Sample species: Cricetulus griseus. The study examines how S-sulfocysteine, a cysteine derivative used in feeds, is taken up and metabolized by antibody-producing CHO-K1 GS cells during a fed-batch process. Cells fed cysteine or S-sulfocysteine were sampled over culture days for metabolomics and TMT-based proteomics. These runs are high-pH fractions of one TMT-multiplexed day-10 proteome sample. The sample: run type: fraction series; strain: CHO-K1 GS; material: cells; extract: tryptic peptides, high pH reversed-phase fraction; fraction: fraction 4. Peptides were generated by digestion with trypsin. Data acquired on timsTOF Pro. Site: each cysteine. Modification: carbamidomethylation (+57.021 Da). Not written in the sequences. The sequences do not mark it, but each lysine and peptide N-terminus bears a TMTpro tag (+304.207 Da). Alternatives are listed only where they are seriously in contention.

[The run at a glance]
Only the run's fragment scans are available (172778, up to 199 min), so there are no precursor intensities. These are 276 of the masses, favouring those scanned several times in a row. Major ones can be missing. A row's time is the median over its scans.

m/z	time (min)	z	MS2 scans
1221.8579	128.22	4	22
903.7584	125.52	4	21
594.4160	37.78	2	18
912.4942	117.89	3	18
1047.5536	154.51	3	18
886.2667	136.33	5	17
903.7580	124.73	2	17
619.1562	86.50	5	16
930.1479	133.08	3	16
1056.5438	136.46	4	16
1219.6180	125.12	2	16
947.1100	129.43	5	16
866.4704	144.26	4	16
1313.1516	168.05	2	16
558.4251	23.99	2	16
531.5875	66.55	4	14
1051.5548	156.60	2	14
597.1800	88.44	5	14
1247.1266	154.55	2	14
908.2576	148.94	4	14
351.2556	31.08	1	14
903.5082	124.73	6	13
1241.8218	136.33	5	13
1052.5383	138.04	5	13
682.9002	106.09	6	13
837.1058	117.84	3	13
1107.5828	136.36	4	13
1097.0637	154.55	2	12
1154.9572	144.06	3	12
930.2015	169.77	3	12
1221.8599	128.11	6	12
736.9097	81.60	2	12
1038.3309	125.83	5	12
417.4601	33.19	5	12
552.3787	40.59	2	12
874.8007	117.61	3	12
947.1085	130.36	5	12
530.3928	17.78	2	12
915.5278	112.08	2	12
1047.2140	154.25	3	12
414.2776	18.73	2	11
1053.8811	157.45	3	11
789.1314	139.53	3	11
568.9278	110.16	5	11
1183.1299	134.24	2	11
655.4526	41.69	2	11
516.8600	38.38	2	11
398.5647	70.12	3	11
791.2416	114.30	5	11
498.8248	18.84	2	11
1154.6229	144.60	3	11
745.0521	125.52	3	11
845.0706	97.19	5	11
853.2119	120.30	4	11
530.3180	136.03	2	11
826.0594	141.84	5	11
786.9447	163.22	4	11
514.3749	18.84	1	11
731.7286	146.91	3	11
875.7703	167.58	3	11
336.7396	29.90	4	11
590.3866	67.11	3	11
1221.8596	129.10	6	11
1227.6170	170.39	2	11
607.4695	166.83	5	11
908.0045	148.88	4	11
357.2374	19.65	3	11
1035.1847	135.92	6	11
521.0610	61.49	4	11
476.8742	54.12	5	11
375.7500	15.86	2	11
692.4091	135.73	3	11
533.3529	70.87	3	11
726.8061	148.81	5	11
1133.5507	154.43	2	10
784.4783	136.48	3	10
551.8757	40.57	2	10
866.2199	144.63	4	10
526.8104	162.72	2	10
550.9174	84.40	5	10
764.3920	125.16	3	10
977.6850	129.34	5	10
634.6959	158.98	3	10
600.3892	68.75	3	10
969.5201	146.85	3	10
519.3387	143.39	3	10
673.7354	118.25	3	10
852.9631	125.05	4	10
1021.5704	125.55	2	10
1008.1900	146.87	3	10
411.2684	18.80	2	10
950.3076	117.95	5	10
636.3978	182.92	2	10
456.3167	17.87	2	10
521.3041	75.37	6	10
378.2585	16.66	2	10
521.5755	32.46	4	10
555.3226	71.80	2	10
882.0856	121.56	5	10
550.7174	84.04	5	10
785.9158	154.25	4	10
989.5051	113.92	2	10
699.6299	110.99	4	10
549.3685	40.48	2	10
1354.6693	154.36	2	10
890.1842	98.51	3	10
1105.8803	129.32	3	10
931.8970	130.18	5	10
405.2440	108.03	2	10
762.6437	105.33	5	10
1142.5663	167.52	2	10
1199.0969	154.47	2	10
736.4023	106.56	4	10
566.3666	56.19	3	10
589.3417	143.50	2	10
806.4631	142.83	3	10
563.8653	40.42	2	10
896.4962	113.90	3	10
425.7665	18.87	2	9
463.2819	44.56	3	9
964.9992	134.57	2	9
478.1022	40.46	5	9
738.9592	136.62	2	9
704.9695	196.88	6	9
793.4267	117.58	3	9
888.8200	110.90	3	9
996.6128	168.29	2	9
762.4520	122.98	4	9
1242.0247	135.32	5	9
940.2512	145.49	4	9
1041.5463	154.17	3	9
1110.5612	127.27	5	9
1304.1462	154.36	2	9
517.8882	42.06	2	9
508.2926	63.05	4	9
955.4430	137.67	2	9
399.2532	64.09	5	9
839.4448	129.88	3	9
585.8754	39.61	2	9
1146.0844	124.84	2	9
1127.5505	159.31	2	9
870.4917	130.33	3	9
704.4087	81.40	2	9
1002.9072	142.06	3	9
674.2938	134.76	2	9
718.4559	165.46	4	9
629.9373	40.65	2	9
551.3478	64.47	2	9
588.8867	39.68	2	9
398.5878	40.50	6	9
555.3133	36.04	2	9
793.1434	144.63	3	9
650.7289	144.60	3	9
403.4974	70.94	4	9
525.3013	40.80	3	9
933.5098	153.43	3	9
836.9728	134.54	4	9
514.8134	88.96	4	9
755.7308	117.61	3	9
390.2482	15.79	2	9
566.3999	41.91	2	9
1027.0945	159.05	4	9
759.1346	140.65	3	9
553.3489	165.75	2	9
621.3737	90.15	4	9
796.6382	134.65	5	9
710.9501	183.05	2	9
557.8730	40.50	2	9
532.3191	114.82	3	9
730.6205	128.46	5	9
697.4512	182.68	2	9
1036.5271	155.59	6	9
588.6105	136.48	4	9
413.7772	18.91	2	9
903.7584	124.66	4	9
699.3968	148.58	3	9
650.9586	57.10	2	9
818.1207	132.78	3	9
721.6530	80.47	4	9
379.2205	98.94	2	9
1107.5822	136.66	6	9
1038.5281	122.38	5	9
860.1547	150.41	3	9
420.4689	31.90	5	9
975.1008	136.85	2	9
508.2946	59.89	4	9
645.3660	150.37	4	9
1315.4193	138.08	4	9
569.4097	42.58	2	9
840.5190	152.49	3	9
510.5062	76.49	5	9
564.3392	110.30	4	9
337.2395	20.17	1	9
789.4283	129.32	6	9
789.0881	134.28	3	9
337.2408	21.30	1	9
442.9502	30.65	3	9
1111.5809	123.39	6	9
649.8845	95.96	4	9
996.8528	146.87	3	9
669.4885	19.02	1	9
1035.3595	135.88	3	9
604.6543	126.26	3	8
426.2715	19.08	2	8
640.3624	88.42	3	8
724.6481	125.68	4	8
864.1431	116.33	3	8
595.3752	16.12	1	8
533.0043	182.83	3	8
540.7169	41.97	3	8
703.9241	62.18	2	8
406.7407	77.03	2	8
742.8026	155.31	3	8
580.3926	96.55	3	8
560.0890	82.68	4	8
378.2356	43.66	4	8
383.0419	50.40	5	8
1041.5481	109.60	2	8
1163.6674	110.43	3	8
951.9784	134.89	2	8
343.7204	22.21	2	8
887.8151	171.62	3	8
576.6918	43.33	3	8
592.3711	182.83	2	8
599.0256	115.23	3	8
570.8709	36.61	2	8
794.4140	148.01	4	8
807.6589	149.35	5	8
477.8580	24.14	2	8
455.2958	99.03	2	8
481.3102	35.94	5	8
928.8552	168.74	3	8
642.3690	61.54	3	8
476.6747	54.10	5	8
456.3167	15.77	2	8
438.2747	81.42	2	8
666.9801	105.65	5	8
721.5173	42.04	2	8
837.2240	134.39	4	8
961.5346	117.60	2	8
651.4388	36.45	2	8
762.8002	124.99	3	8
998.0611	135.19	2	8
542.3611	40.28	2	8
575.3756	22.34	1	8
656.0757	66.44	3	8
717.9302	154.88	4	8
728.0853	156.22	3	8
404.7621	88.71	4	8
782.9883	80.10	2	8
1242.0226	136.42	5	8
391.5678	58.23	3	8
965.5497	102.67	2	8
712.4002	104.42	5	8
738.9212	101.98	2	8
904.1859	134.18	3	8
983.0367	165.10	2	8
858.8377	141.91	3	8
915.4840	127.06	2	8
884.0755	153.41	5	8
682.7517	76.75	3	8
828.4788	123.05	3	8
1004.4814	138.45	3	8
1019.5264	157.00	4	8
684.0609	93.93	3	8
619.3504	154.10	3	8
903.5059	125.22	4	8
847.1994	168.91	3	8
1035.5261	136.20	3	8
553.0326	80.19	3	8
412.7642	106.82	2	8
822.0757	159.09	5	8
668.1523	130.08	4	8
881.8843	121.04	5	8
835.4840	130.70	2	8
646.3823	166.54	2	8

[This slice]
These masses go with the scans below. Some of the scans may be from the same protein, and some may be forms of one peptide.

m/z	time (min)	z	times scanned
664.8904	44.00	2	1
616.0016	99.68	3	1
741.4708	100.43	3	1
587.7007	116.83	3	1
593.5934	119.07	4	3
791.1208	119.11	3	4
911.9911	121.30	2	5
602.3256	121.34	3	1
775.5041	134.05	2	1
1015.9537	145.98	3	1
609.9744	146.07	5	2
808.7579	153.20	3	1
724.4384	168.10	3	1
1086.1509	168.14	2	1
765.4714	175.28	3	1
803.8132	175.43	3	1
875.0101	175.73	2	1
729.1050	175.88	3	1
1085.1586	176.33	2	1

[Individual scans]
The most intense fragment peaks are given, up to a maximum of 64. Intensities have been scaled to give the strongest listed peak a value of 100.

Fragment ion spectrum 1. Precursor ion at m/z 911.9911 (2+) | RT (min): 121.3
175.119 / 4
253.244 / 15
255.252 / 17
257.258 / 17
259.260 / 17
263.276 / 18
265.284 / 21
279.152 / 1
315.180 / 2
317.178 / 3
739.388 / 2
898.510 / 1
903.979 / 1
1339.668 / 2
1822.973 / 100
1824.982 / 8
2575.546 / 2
Candidates:
1. FGTEWAQNTIVPR | 0.90
Ion assignments:
175.119 y1
898.510 y8
739.388 b4
1339.668 b9
1822.973 p

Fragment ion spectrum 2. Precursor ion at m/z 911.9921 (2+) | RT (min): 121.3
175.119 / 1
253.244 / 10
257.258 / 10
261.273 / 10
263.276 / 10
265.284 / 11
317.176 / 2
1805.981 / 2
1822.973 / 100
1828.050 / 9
Candidates:
1. FGTEWAQNTIVPR | 0.60
Ion assignments:
175.119 y1
1822.973 p

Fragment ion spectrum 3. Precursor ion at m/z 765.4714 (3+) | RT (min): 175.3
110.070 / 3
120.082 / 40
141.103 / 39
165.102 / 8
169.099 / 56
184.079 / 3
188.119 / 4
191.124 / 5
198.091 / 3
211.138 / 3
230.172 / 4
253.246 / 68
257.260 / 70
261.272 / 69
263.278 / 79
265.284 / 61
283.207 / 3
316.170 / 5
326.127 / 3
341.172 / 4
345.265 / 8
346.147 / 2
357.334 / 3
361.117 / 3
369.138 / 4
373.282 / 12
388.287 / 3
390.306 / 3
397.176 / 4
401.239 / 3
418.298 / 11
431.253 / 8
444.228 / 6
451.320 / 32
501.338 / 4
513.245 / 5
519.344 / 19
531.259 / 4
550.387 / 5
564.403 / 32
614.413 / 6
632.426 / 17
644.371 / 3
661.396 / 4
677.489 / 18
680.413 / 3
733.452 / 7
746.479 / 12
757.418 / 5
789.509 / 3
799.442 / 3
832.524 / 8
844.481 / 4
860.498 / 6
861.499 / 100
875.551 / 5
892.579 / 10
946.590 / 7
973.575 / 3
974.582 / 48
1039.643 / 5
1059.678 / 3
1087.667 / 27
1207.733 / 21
Candidates:
1. ITLNDLIPAFQSLLK | 0.99
Ion assignments:
451.320 y1
564.403 y2
677.489 y3
892.579 y5
1039.643 y6
1207.733 y8
418.298 b1
519.344 b2
632.426 b3
746.479 b4
861.499 b5
974.582 b6
1087.667 b7
875.551 y5-NH3
501.338 b2-H2O
614.413 b3-H2O
844.481 b5-NH3
390.306 a1
946.590 a6
1059.678 a7
531.259 internal PAFQS
120.082 Imm-F

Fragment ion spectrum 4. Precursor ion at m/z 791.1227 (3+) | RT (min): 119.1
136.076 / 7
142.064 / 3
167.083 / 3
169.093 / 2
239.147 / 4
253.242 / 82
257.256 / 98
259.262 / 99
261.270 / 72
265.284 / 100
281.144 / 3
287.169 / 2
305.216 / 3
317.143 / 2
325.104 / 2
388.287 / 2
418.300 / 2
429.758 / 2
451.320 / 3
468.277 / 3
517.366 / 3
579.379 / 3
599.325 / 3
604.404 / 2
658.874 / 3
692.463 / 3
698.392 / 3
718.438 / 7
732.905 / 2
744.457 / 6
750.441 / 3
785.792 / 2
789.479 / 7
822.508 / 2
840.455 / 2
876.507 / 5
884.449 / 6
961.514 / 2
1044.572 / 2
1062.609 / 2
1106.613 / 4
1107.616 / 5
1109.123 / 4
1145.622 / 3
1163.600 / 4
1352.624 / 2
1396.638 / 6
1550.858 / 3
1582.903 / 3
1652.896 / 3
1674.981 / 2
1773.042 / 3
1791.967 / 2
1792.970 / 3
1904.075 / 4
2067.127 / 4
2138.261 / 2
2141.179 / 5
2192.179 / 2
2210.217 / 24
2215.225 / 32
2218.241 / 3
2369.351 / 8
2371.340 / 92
Candidates:
1. YMVADKFSELQK | 0.90
Ion assignments:
451.320 y1
579.379 y2
692.463 y3
744.457 y7++
1773.042 y10
1904.075 y11
468.277 b1
599.325 b2
698.392 b3
884.449 b5
658.874 b6++
1550.858 b8
840.455 b9++
1792.970 b10
2371.340 p
136.076 Imm-Y
305.216 whole tag

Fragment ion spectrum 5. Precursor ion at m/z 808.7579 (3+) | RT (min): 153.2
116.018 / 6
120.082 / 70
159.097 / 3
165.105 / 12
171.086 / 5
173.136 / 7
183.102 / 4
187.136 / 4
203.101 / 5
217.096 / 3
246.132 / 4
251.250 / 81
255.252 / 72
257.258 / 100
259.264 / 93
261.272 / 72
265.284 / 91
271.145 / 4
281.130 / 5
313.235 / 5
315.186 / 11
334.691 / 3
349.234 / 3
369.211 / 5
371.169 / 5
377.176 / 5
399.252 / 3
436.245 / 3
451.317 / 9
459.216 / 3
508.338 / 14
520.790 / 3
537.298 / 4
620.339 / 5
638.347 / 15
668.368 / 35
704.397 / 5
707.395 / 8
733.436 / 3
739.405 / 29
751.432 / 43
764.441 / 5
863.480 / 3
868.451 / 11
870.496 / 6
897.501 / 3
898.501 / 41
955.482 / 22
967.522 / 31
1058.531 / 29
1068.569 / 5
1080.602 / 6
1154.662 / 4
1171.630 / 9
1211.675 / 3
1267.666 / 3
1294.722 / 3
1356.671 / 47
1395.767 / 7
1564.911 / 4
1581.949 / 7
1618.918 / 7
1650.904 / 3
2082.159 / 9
Candidates:
1. MTTLFCINALSEACGK | 0.99
Ion assignments:
451.317 y1
508.338 y2
668.368 y3
334.691 y3++
739.405 y4
868.451 y5
955.482 y6
1068.569 y7
537.298 b2
638.347 b3
751.432 b4
898.501 b5
1058.531 b6
1171.630 b7
1356.671 b9
620.339 b3-H2O
733.436 b4-H2O
1267.666 b8-H2O
120.082 Imm-F

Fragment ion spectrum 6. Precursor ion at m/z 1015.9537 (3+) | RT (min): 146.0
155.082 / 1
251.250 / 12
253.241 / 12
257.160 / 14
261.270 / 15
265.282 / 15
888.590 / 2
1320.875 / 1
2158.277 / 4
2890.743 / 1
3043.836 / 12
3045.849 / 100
Candidates:
1. IGPILDTNALQGEVKPVLQK | 0.60
Ion assignments:
888.590 y5
1320.875 y6
2158.277 b15
3045.849 p

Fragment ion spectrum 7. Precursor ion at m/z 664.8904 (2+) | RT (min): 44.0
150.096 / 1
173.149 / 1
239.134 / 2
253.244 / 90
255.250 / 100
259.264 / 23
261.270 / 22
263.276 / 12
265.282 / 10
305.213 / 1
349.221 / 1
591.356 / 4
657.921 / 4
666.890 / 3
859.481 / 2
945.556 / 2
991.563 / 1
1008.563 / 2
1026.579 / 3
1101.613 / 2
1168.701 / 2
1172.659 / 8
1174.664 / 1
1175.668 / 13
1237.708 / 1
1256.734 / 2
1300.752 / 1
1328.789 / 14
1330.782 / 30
Candidates: no reliable match

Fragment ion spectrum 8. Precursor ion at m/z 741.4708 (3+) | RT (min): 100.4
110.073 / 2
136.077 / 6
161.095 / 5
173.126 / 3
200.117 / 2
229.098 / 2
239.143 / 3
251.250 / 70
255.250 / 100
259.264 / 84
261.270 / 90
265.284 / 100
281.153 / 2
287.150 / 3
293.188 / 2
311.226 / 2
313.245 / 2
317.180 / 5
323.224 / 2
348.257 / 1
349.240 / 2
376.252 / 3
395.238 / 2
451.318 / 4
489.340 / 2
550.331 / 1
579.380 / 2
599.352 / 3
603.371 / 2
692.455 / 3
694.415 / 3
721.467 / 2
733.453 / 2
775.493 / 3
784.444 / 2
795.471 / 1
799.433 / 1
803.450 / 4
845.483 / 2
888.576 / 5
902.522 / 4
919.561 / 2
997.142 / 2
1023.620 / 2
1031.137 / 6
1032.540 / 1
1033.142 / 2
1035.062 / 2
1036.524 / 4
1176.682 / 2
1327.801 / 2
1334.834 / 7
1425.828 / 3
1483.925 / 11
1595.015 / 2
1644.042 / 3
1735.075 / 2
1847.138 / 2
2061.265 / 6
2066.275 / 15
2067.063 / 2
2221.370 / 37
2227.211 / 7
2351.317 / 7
Candidates:
1. ALQGEVKPVLQK | 0.85
Ion assignments:
451.318 y1
579.380 y2
692.455 y3
888.576 y5
1847.138 y11
376.252 b1
489.340 b2
803.450 b5
902.522 b6
1334.834 b7
1644.042 b10
348.257 a1

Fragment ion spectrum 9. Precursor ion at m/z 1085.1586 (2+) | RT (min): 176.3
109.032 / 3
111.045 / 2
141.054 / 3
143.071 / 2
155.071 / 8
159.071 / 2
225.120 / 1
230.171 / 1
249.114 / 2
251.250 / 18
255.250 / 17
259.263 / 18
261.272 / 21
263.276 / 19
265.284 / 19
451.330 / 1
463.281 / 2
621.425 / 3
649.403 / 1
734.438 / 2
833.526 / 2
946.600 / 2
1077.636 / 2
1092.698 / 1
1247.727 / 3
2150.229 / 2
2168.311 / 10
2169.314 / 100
Candidates:
1. SALASVIMGLSTILGK | 0.90
Ion assignments:
621.425 y3
1092.698 y8
463.281 b2
734.438 b5
946.600 b7
1077.636 b8
1247.727 b10
2169.314 p

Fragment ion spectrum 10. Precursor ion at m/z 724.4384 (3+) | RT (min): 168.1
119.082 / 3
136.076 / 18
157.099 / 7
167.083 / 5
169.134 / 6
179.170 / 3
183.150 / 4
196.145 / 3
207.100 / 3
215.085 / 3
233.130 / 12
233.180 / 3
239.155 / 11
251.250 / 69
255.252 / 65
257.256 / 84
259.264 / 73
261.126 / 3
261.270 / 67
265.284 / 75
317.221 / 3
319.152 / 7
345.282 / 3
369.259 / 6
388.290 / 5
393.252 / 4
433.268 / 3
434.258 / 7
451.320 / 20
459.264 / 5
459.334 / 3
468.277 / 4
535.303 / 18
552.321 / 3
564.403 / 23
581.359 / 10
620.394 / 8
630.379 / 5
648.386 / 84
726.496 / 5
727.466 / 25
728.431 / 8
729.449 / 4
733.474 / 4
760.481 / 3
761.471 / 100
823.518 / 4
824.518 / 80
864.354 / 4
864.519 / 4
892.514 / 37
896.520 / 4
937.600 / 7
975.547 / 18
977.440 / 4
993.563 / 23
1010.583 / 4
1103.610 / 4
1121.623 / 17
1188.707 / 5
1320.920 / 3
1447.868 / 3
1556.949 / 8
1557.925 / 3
Candidates:
1. ETIIMTQILPYIK | 0.99
Ion assignments:
451.320 y1
564.403 y2
727.466 y3
824.518 y4
937.600 y5
434.258 b1
535.303 b2
648.386 b3
761.471 b4
892.514 b5
993.563 b6
1121.623 b7
581.359 y7-NH3++
630.379 b3-H2O
975.547 b6-H2O
1103.610 b7-H2O
620.394 a3
733.474 a4
864.519 a5
459.264 internal TIIM
136.076 Imm-Y

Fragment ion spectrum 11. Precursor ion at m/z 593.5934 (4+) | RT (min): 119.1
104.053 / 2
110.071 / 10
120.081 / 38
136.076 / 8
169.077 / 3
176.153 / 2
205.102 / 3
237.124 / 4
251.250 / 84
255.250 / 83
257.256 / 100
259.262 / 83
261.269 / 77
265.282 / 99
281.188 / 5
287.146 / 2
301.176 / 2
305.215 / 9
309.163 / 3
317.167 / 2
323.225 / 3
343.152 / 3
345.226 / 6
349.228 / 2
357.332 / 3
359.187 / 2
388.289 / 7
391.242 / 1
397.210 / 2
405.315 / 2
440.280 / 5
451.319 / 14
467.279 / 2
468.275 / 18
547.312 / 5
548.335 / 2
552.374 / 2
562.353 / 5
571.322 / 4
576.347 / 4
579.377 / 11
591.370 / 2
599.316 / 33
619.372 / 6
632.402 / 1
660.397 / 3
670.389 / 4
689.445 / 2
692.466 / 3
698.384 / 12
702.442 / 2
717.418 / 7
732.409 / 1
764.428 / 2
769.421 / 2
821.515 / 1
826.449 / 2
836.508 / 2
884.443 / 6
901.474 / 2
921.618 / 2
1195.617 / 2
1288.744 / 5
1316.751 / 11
Same neutral mass as scan 4, at another charge and at about the same time. The peaks in common include scan 4's b1, b2, b3, b5, y1, y2 and y3.
Candidates:
1. YMVADKFSELQK | 0.99
Ion assignments:
451.319 y1
579.377 y2
692.466 y3
468.275 b1
599.316 b2
698.384 b3
769.421 b4
884.443 b5
1316.751 b6
732.409 b7++
562.353 y2-NH3
440.280 a1
571.322 a2
670.389 a3
619.372 internal ADK
104.053 Imm-M
120.081 Imm-F
136.076 Imm-Y
305.215 whole tag

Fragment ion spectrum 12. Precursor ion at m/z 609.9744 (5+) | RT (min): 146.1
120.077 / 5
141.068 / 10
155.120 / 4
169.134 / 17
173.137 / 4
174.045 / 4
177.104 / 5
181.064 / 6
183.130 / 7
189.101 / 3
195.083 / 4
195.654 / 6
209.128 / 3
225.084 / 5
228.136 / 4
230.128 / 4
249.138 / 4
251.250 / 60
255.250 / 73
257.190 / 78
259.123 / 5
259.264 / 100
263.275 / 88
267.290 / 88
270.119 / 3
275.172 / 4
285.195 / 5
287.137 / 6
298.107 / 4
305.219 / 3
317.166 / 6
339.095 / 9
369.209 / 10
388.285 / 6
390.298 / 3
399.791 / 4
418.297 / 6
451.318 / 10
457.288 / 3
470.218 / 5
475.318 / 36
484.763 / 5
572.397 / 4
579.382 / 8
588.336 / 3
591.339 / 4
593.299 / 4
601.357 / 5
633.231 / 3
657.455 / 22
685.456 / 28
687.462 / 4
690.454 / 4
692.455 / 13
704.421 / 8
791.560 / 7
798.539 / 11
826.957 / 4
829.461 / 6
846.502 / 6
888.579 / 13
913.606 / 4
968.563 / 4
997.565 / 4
Against scan 8, the neutral mass is about 823.45 Da heavier. The peaks in common include that scan's y1, y2, y3 and y5.
Candidates:
1. IGPILDTNALQGEVKPVLQK | 0.90
Ion assignments:
451.318 y1
579.382 y2
692.455 y3
888.579 y5
418.297 b1
475.318 b2
685.456 b4
798.539 b5
390.298 a1
657.455 a4

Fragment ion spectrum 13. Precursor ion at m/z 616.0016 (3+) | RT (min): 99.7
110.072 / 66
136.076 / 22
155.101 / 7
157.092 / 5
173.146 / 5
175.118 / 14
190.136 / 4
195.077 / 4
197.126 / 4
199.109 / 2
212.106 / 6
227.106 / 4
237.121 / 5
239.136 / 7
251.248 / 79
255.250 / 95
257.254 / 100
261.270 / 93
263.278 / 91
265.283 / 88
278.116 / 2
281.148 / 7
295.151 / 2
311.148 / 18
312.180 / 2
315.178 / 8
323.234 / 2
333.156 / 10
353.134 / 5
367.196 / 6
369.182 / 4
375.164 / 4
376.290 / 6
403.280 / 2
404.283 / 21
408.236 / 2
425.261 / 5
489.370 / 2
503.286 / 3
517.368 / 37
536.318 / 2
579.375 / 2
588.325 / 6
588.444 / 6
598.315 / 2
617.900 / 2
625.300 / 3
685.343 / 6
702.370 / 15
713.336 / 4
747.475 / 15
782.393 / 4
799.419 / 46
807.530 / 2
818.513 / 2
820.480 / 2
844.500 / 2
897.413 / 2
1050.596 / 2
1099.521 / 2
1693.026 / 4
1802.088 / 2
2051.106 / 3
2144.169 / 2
Candidates:
1. VLVMANDPNYLHR | 0.99
Ion assignments:
175.118 y1
312.180 y2
425.261 y3
588.325 y4
702.370 y5
799.419 y6
1099.521 y9
404.283 b1
517.368 b2
747.475 b4
818.513 b5
295.151 y2-NH3
408.236 y3-NH3
685.343 y5-NH3
782.393 y6-NH3
897.413 y7-NH3
376.290 a1
489.370 a2
588.444 a3
375.164 internal PNY
110.072 Imm-H
136.076 Imm-Y

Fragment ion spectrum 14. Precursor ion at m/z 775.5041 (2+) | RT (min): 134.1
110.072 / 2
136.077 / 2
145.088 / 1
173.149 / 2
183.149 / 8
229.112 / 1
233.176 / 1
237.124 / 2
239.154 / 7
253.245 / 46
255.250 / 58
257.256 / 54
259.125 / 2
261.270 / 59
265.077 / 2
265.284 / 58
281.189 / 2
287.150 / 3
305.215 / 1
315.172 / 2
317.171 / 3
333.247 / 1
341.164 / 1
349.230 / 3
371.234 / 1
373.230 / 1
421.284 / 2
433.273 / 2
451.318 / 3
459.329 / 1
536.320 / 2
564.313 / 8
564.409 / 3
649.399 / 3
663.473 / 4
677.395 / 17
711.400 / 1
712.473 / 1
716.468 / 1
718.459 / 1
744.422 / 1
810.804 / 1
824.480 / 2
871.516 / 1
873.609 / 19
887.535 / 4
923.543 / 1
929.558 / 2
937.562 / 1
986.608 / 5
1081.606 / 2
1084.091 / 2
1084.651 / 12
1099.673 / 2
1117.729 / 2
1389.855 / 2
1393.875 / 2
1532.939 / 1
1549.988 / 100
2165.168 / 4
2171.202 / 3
Candidates:
1. QMLPIVLK | 0.90
Ion assignments:
451.318 y1
564.409 y2
663.473 y3
873.609 y5
1117.729 y7
433.273 b1
564.313 b2
677.395 b3
887.535 b5
986.608 b6
1099.673 b7
536.320 a2
649.399 a3
305.215 whole tag

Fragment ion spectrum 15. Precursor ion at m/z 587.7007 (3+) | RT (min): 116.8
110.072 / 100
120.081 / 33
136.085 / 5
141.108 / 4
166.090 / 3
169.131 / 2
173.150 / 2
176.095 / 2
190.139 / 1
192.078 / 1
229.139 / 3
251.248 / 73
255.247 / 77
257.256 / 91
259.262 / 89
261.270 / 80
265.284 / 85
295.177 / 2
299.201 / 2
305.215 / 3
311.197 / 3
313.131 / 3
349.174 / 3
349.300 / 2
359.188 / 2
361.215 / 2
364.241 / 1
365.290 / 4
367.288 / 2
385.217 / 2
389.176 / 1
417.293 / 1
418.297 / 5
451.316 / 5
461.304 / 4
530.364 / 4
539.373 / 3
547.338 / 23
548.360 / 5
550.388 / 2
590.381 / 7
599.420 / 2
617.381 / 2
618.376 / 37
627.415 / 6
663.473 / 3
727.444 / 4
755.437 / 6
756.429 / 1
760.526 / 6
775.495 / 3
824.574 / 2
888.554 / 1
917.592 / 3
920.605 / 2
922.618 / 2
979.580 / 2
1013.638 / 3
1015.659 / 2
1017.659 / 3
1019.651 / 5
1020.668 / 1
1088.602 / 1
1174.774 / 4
Candidates:
1. LEAHFVPLVK | 0.90
Ion assignments:
451.316 y1
550.388 y2
663.473 y3
760.526 y4
418.297 b1
547.338 b2
618.376 b3
755.437 b4
590.381 a3
727.444 a4
110.072 Imm-H
120.081 Imm-F
305.215 whole tag

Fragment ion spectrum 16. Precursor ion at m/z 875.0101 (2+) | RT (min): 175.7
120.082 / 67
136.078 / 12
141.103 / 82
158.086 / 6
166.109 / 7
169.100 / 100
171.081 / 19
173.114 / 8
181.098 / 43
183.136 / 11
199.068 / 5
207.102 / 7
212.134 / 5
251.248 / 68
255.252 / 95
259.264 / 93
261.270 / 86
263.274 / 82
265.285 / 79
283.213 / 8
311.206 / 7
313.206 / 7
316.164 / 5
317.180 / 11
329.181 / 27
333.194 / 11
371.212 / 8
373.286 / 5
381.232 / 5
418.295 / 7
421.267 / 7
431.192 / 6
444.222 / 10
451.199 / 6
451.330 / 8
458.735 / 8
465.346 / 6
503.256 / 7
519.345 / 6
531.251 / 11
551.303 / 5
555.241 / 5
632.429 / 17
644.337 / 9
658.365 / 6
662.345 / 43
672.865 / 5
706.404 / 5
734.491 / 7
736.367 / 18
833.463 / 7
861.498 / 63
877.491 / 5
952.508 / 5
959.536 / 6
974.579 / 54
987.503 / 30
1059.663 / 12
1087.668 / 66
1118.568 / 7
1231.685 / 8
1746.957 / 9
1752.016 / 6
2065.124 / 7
Against scan 3, this peptide measures about 545.39 Da lighter. Shared peaks include scan 3's b1, b2, b3, b5, b6 and b7. Moved by the same mass: scan 3's y8 to 662.345 (y6 here).
Candidates:
1. ITLNDLIPAFQSL | 0.99
Ion assignments:
662.345 y6
418.295 b1
519.345 b2
632.429 b3
861.498 b5
974.579 b6
1087.668 b7
329.181 y3-H2O
644.337 y6-H2O
316.164 internal PAF
444.222 internal PAFQ
531.251 internal PAFQS
120.082 Imm-F

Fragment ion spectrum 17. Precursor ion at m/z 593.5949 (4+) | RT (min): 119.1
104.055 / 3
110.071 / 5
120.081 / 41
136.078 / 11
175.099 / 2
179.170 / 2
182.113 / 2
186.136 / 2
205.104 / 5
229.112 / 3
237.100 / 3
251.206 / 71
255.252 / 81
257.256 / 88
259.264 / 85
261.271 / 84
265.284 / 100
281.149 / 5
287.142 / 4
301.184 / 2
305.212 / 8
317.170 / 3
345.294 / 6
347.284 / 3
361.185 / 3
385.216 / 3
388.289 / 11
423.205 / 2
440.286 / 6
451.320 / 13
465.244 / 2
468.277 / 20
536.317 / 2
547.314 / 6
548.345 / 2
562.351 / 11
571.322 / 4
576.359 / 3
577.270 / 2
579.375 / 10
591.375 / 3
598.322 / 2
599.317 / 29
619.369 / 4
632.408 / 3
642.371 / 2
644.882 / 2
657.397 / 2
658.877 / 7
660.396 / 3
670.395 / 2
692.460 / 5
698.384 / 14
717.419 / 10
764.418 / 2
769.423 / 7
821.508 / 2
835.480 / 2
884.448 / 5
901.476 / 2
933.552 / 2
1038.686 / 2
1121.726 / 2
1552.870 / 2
Same neutral mass as scan 4, in a different charge state and at about the same time. Shared peaks include that scan's b1, b2, b3, b5, b6++, y1, y2 and y3.
Candidates:
1. YMVADKFSELQK | 0.99
Ion assignments:
451.320 y1
579.375 y2
692.460 y3
821.508 y4
468.277 b1
599.317 b2
698.384 b3
769.423 b4
884.448 b5
658.877 b6++
562.351 y2-NH3
440.286 a1
571.322 a2
670.395 a3
619.369 internal ADK
120.081 Imm-F
305.212 whole tag

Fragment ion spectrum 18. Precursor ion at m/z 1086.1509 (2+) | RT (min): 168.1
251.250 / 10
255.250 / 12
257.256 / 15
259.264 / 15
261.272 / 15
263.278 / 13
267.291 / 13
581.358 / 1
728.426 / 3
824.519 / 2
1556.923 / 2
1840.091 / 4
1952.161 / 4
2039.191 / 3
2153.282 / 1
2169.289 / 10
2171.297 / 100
Candidates:
1. ETIIMTQILPYIK | 0.60
Ion assignments:
824.519 y4
581.358 y7-NH3++
2171.297 p

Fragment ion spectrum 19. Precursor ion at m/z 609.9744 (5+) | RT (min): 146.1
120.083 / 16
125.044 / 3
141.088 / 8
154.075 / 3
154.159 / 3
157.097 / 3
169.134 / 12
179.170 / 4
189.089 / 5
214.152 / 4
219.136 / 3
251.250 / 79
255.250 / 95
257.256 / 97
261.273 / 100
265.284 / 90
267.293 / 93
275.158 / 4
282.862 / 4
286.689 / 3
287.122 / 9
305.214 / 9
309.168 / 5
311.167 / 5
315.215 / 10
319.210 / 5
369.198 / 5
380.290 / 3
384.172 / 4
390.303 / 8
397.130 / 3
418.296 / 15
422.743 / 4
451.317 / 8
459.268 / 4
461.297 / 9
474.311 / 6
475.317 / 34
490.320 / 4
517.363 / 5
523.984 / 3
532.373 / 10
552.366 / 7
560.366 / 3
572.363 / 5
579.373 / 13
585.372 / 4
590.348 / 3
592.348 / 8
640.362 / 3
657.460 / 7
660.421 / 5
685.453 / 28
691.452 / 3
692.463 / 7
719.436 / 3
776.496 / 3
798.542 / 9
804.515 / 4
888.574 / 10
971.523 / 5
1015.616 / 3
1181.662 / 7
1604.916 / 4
The same precursor as scan 12 and at about the same time. The peaks in common include that scan's b1, b2, b4, b5, y1, y2, y3 and y5.
Candidates:
1. IGPILDTNALQGEVKPVLQK | 0.90
Ion assignments:
451.317 y1
579.373 y2
692.463 y3
888.574 y5
418.296 b1
475.317 b2
572.363 b3
685.453 b4
798.542 b5
1181.662 b9-H2O
390.303 a1
657.460 a4
305.214 whole tag

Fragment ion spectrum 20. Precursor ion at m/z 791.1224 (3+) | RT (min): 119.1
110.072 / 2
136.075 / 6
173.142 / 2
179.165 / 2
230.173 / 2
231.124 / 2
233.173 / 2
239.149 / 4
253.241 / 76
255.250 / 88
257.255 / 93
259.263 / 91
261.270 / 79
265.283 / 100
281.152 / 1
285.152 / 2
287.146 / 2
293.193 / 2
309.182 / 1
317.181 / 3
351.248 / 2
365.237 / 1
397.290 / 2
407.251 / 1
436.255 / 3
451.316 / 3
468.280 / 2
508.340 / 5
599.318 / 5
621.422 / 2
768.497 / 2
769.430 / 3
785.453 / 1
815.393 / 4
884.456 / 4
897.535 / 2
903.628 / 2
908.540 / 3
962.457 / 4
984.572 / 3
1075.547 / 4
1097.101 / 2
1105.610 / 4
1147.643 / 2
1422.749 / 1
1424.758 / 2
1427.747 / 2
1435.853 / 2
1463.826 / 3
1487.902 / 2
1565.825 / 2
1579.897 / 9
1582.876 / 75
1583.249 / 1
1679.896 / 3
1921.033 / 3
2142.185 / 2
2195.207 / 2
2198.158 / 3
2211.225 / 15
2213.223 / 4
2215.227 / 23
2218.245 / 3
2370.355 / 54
The same neutral mass as scan 11, at another charge and at about the same time. Shared peaks include scan 11's b1, b2, b4, b5 and y1.
Candidates:
1. YMVADKFSELQK | 0.90
Ion assignments:
451.316 y1
908.540 y5
1487.902 y7
468.280 b1
599.318 b2
769.430 b4
884.456 b5
1463.826 b7
1679.896 b9
1921.033 b11
785.453 p-NH3+++
136.075 Imm-Y
Probable second peptide in the scan: MYSEFLGK [z=2] - y2 508.340, y3 621.422, y4 768.497, b4 815.393, y5 897.535, b5 962.457, y6 984.572, b6 1075.547

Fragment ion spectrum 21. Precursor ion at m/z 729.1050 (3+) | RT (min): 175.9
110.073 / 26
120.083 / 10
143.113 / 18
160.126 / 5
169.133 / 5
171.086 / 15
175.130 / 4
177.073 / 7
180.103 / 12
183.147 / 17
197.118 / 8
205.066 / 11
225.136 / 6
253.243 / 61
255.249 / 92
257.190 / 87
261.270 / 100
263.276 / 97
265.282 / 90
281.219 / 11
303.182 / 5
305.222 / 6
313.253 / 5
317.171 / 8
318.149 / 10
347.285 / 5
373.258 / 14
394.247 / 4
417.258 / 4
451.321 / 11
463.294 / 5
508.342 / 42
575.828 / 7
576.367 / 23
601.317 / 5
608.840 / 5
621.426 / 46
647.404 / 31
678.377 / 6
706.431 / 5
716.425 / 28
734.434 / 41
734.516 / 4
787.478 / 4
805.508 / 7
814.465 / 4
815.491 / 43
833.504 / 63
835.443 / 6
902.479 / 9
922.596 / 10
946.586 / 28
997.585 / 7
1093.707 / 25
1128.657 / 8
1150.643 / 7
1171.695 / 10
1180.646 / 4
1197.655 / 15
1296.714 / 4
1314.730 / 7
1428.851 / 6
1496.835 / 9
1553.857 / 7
Compared with scan 9, the neutral mass is about 15.99 Da heavier. Recurring here: scan 9's b5, b7 and y3.
Candidates:
1. SALASVIM[+15.9949]GLSTILGK | 0.99
Ion assignments:
451.321 y1
508.342 y2
621.426 y3
734.516 y4
922.596 y6
576.367 b3
647.404 b4
734.434 b5
833.504 b6
946.586 b7
1150.643 b9
716.425 b5-H2O
815.491 b6-H2O
805.508 a6
318.149 internal IM[+15.9949]G

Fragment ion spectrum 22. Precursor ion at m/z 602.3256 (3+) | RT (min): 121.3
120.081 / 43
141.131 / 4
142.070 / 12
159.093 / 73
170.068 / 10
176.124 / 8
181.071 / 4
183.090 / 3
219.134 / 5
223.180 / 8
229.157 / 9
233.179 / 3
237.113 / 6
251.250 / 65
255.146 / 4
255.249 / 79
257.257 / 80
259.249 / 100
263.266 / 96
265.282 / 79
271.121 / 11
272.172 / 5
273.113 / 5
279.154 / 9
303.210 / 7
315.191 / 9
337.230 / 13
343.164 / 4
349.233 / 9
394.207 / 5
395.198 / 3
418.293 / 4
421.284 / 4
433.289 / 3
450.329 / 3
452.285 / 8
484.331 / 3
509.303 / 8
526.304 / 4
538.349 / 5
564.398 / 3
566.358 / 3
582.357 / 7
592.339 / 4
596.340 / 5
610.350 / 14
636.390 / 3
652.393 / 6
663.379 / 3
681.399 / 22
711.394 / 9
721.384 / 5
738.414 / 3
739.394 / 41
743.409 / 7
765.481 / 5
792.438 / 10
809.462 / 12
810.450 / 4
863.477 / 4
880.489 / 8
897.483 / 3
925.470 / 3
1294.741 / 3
Candidates:
1. FGTEWAQNT[-18.0106]IVPR | 0.85
Ion assignments:
272.172 y2
484.331 y4
681.399 y6
809.462 y7
880.489 y8
452.285 b1
509.303 b2
610.350 b3
739.394 b4
925.470 b5
255.146 y2-NH3
792.438 y7-NH3
863.477 y8-NH3
592.339 b3-H2O
721.384 b4-H2O
582.357 a3
711.394 a4
897.483 a5
120.081 Imm-F
159.093 Imm-W

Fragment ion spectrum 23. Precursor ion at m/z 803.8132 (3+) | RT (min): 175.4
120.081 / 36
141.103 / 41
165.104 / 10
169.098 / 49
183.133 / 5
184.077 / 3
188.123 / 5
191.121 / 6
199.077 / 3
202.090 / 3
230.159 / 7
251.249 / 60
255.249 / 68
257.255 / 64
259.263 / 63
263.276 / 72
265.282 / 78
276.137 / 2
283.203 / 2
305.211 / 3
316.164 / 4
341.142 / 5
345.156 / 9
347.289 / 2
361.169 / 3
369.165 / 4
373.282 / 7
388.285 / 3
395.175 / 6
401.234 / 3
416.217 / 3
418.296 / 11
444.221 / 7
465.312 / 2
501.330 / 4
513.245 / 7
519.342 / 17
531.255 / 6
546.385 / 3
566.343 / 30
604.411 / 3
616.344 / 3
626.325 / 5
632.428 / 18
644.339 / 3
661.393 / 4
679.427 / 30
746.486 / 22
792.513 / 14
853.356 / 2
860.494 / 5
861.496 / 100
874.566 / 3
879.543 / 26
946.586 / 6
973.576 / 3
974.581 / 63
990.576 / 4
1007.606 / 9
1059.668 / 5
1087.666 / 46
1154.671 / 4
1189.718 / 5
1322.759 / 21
Compared with scan 3, the neutral mass is about 115.03 Da heavier. Recurring here: that scan's b1, b2, b3, b5, b6 and b7. Shifted by that mass: scan 3's y1 to 566.343 (y2 here), y2 to 679.427 (y3 here), y3 to 792.513 (y4 here), y5 to 1007.606 (y6 here), y6 to 1154.671 (y7 here).
Candidates:
1. ITLNDLIPAFQSLLKD | 0.99
Ion assignments:
566.343 y2
679.427 y3
792.513 y4
879.543 y5
1007.606 y6
1154.671 y7
1322.759 y9
418.296 b1
519.342 b2
632.428 b3
861.496 b5
974.581 b6
1087.666 b7
990.576 y6-NH3
501.330 b2-H2O
946.586 a6
1059.668 a7
141.103 internal PA-CO
169.098 internal PA
316.164 internal PAF
444.221 internal PAFQ
531.255 internal PAFQS
644.339 internal PAFQSL
120.081 Imm-F
305.211 whole tag

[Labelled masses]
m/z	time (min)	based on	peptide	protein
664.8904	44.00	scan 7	no label	-
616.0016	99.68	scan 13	VLVMANDPNYLHR	Ppp2r1b
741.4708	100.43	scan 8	ALQGEVKPVLQK	Ppp2r1b
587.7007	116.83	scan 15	LEAHFVPLVK	Ppp2r1b
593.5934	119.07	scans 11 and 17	YMVADKFSELQK	Ppp2r1b
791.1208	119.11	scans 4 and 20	YMVADKFSELQK	Ppp2r1b
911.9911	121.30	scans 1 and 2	FGTEWAQNTIVPR	Ppp2r1b
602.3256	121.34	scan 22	FGTEWAQNT[-18.0106]IVPR	Ppp2r1b
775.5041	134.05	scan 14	QMLPIVLK	Ppp2r1b
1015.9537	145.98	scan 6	IGPILDTNALQGEVKPVLQK (uncertain)	Ppp2r1b, if the peptide is right
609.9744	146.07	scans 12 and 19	IGPILDTNALQGEVKPVLQK	Ppp2r1b
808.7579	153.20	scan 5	MTTLFCINALSEACGK	Ppp2r1b
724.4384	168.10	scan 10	ETIIMTQILPYIK	Ppp2r1b
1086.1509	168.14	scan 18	ETIIMTQILPYIK (uncertain)	Ppp2r1b, if the peptide is right
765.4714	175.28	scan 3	ITLNDLIPAFQSLLK	Ppp2r1b
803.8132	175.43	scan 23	ITLNDLIPAFQSLLKD	Ppp2r1b
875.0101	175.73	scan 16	ITLNDLIPAFQSL	Ppp2r1b
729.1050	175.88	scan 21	SALASVIM[+15.9949]GLSTILGK	Ppp2r1b
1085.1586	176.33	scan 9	SALASVIMGLSTILGK	Ppp2r1b

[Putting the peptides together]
- Scans 1, 3, 4, 5, 8, 9, 10, 11, 12, 13, 14, 15, 16, 17, 19, 20, 21, 22 and 23: 13 peptides of Serine/threonine-protein phosphatase 2A 65 kDa regulatory subunit A beta isoform isoform X3 (Ppp2r1b, A0A9J7FV46). These scans cover residues 136-145, 273-284, 290-305, 331-343, 355-370, 485-526, 532-539 and 559-578 of its 658 residues. Scans 2, 6 and 18 may belong here too.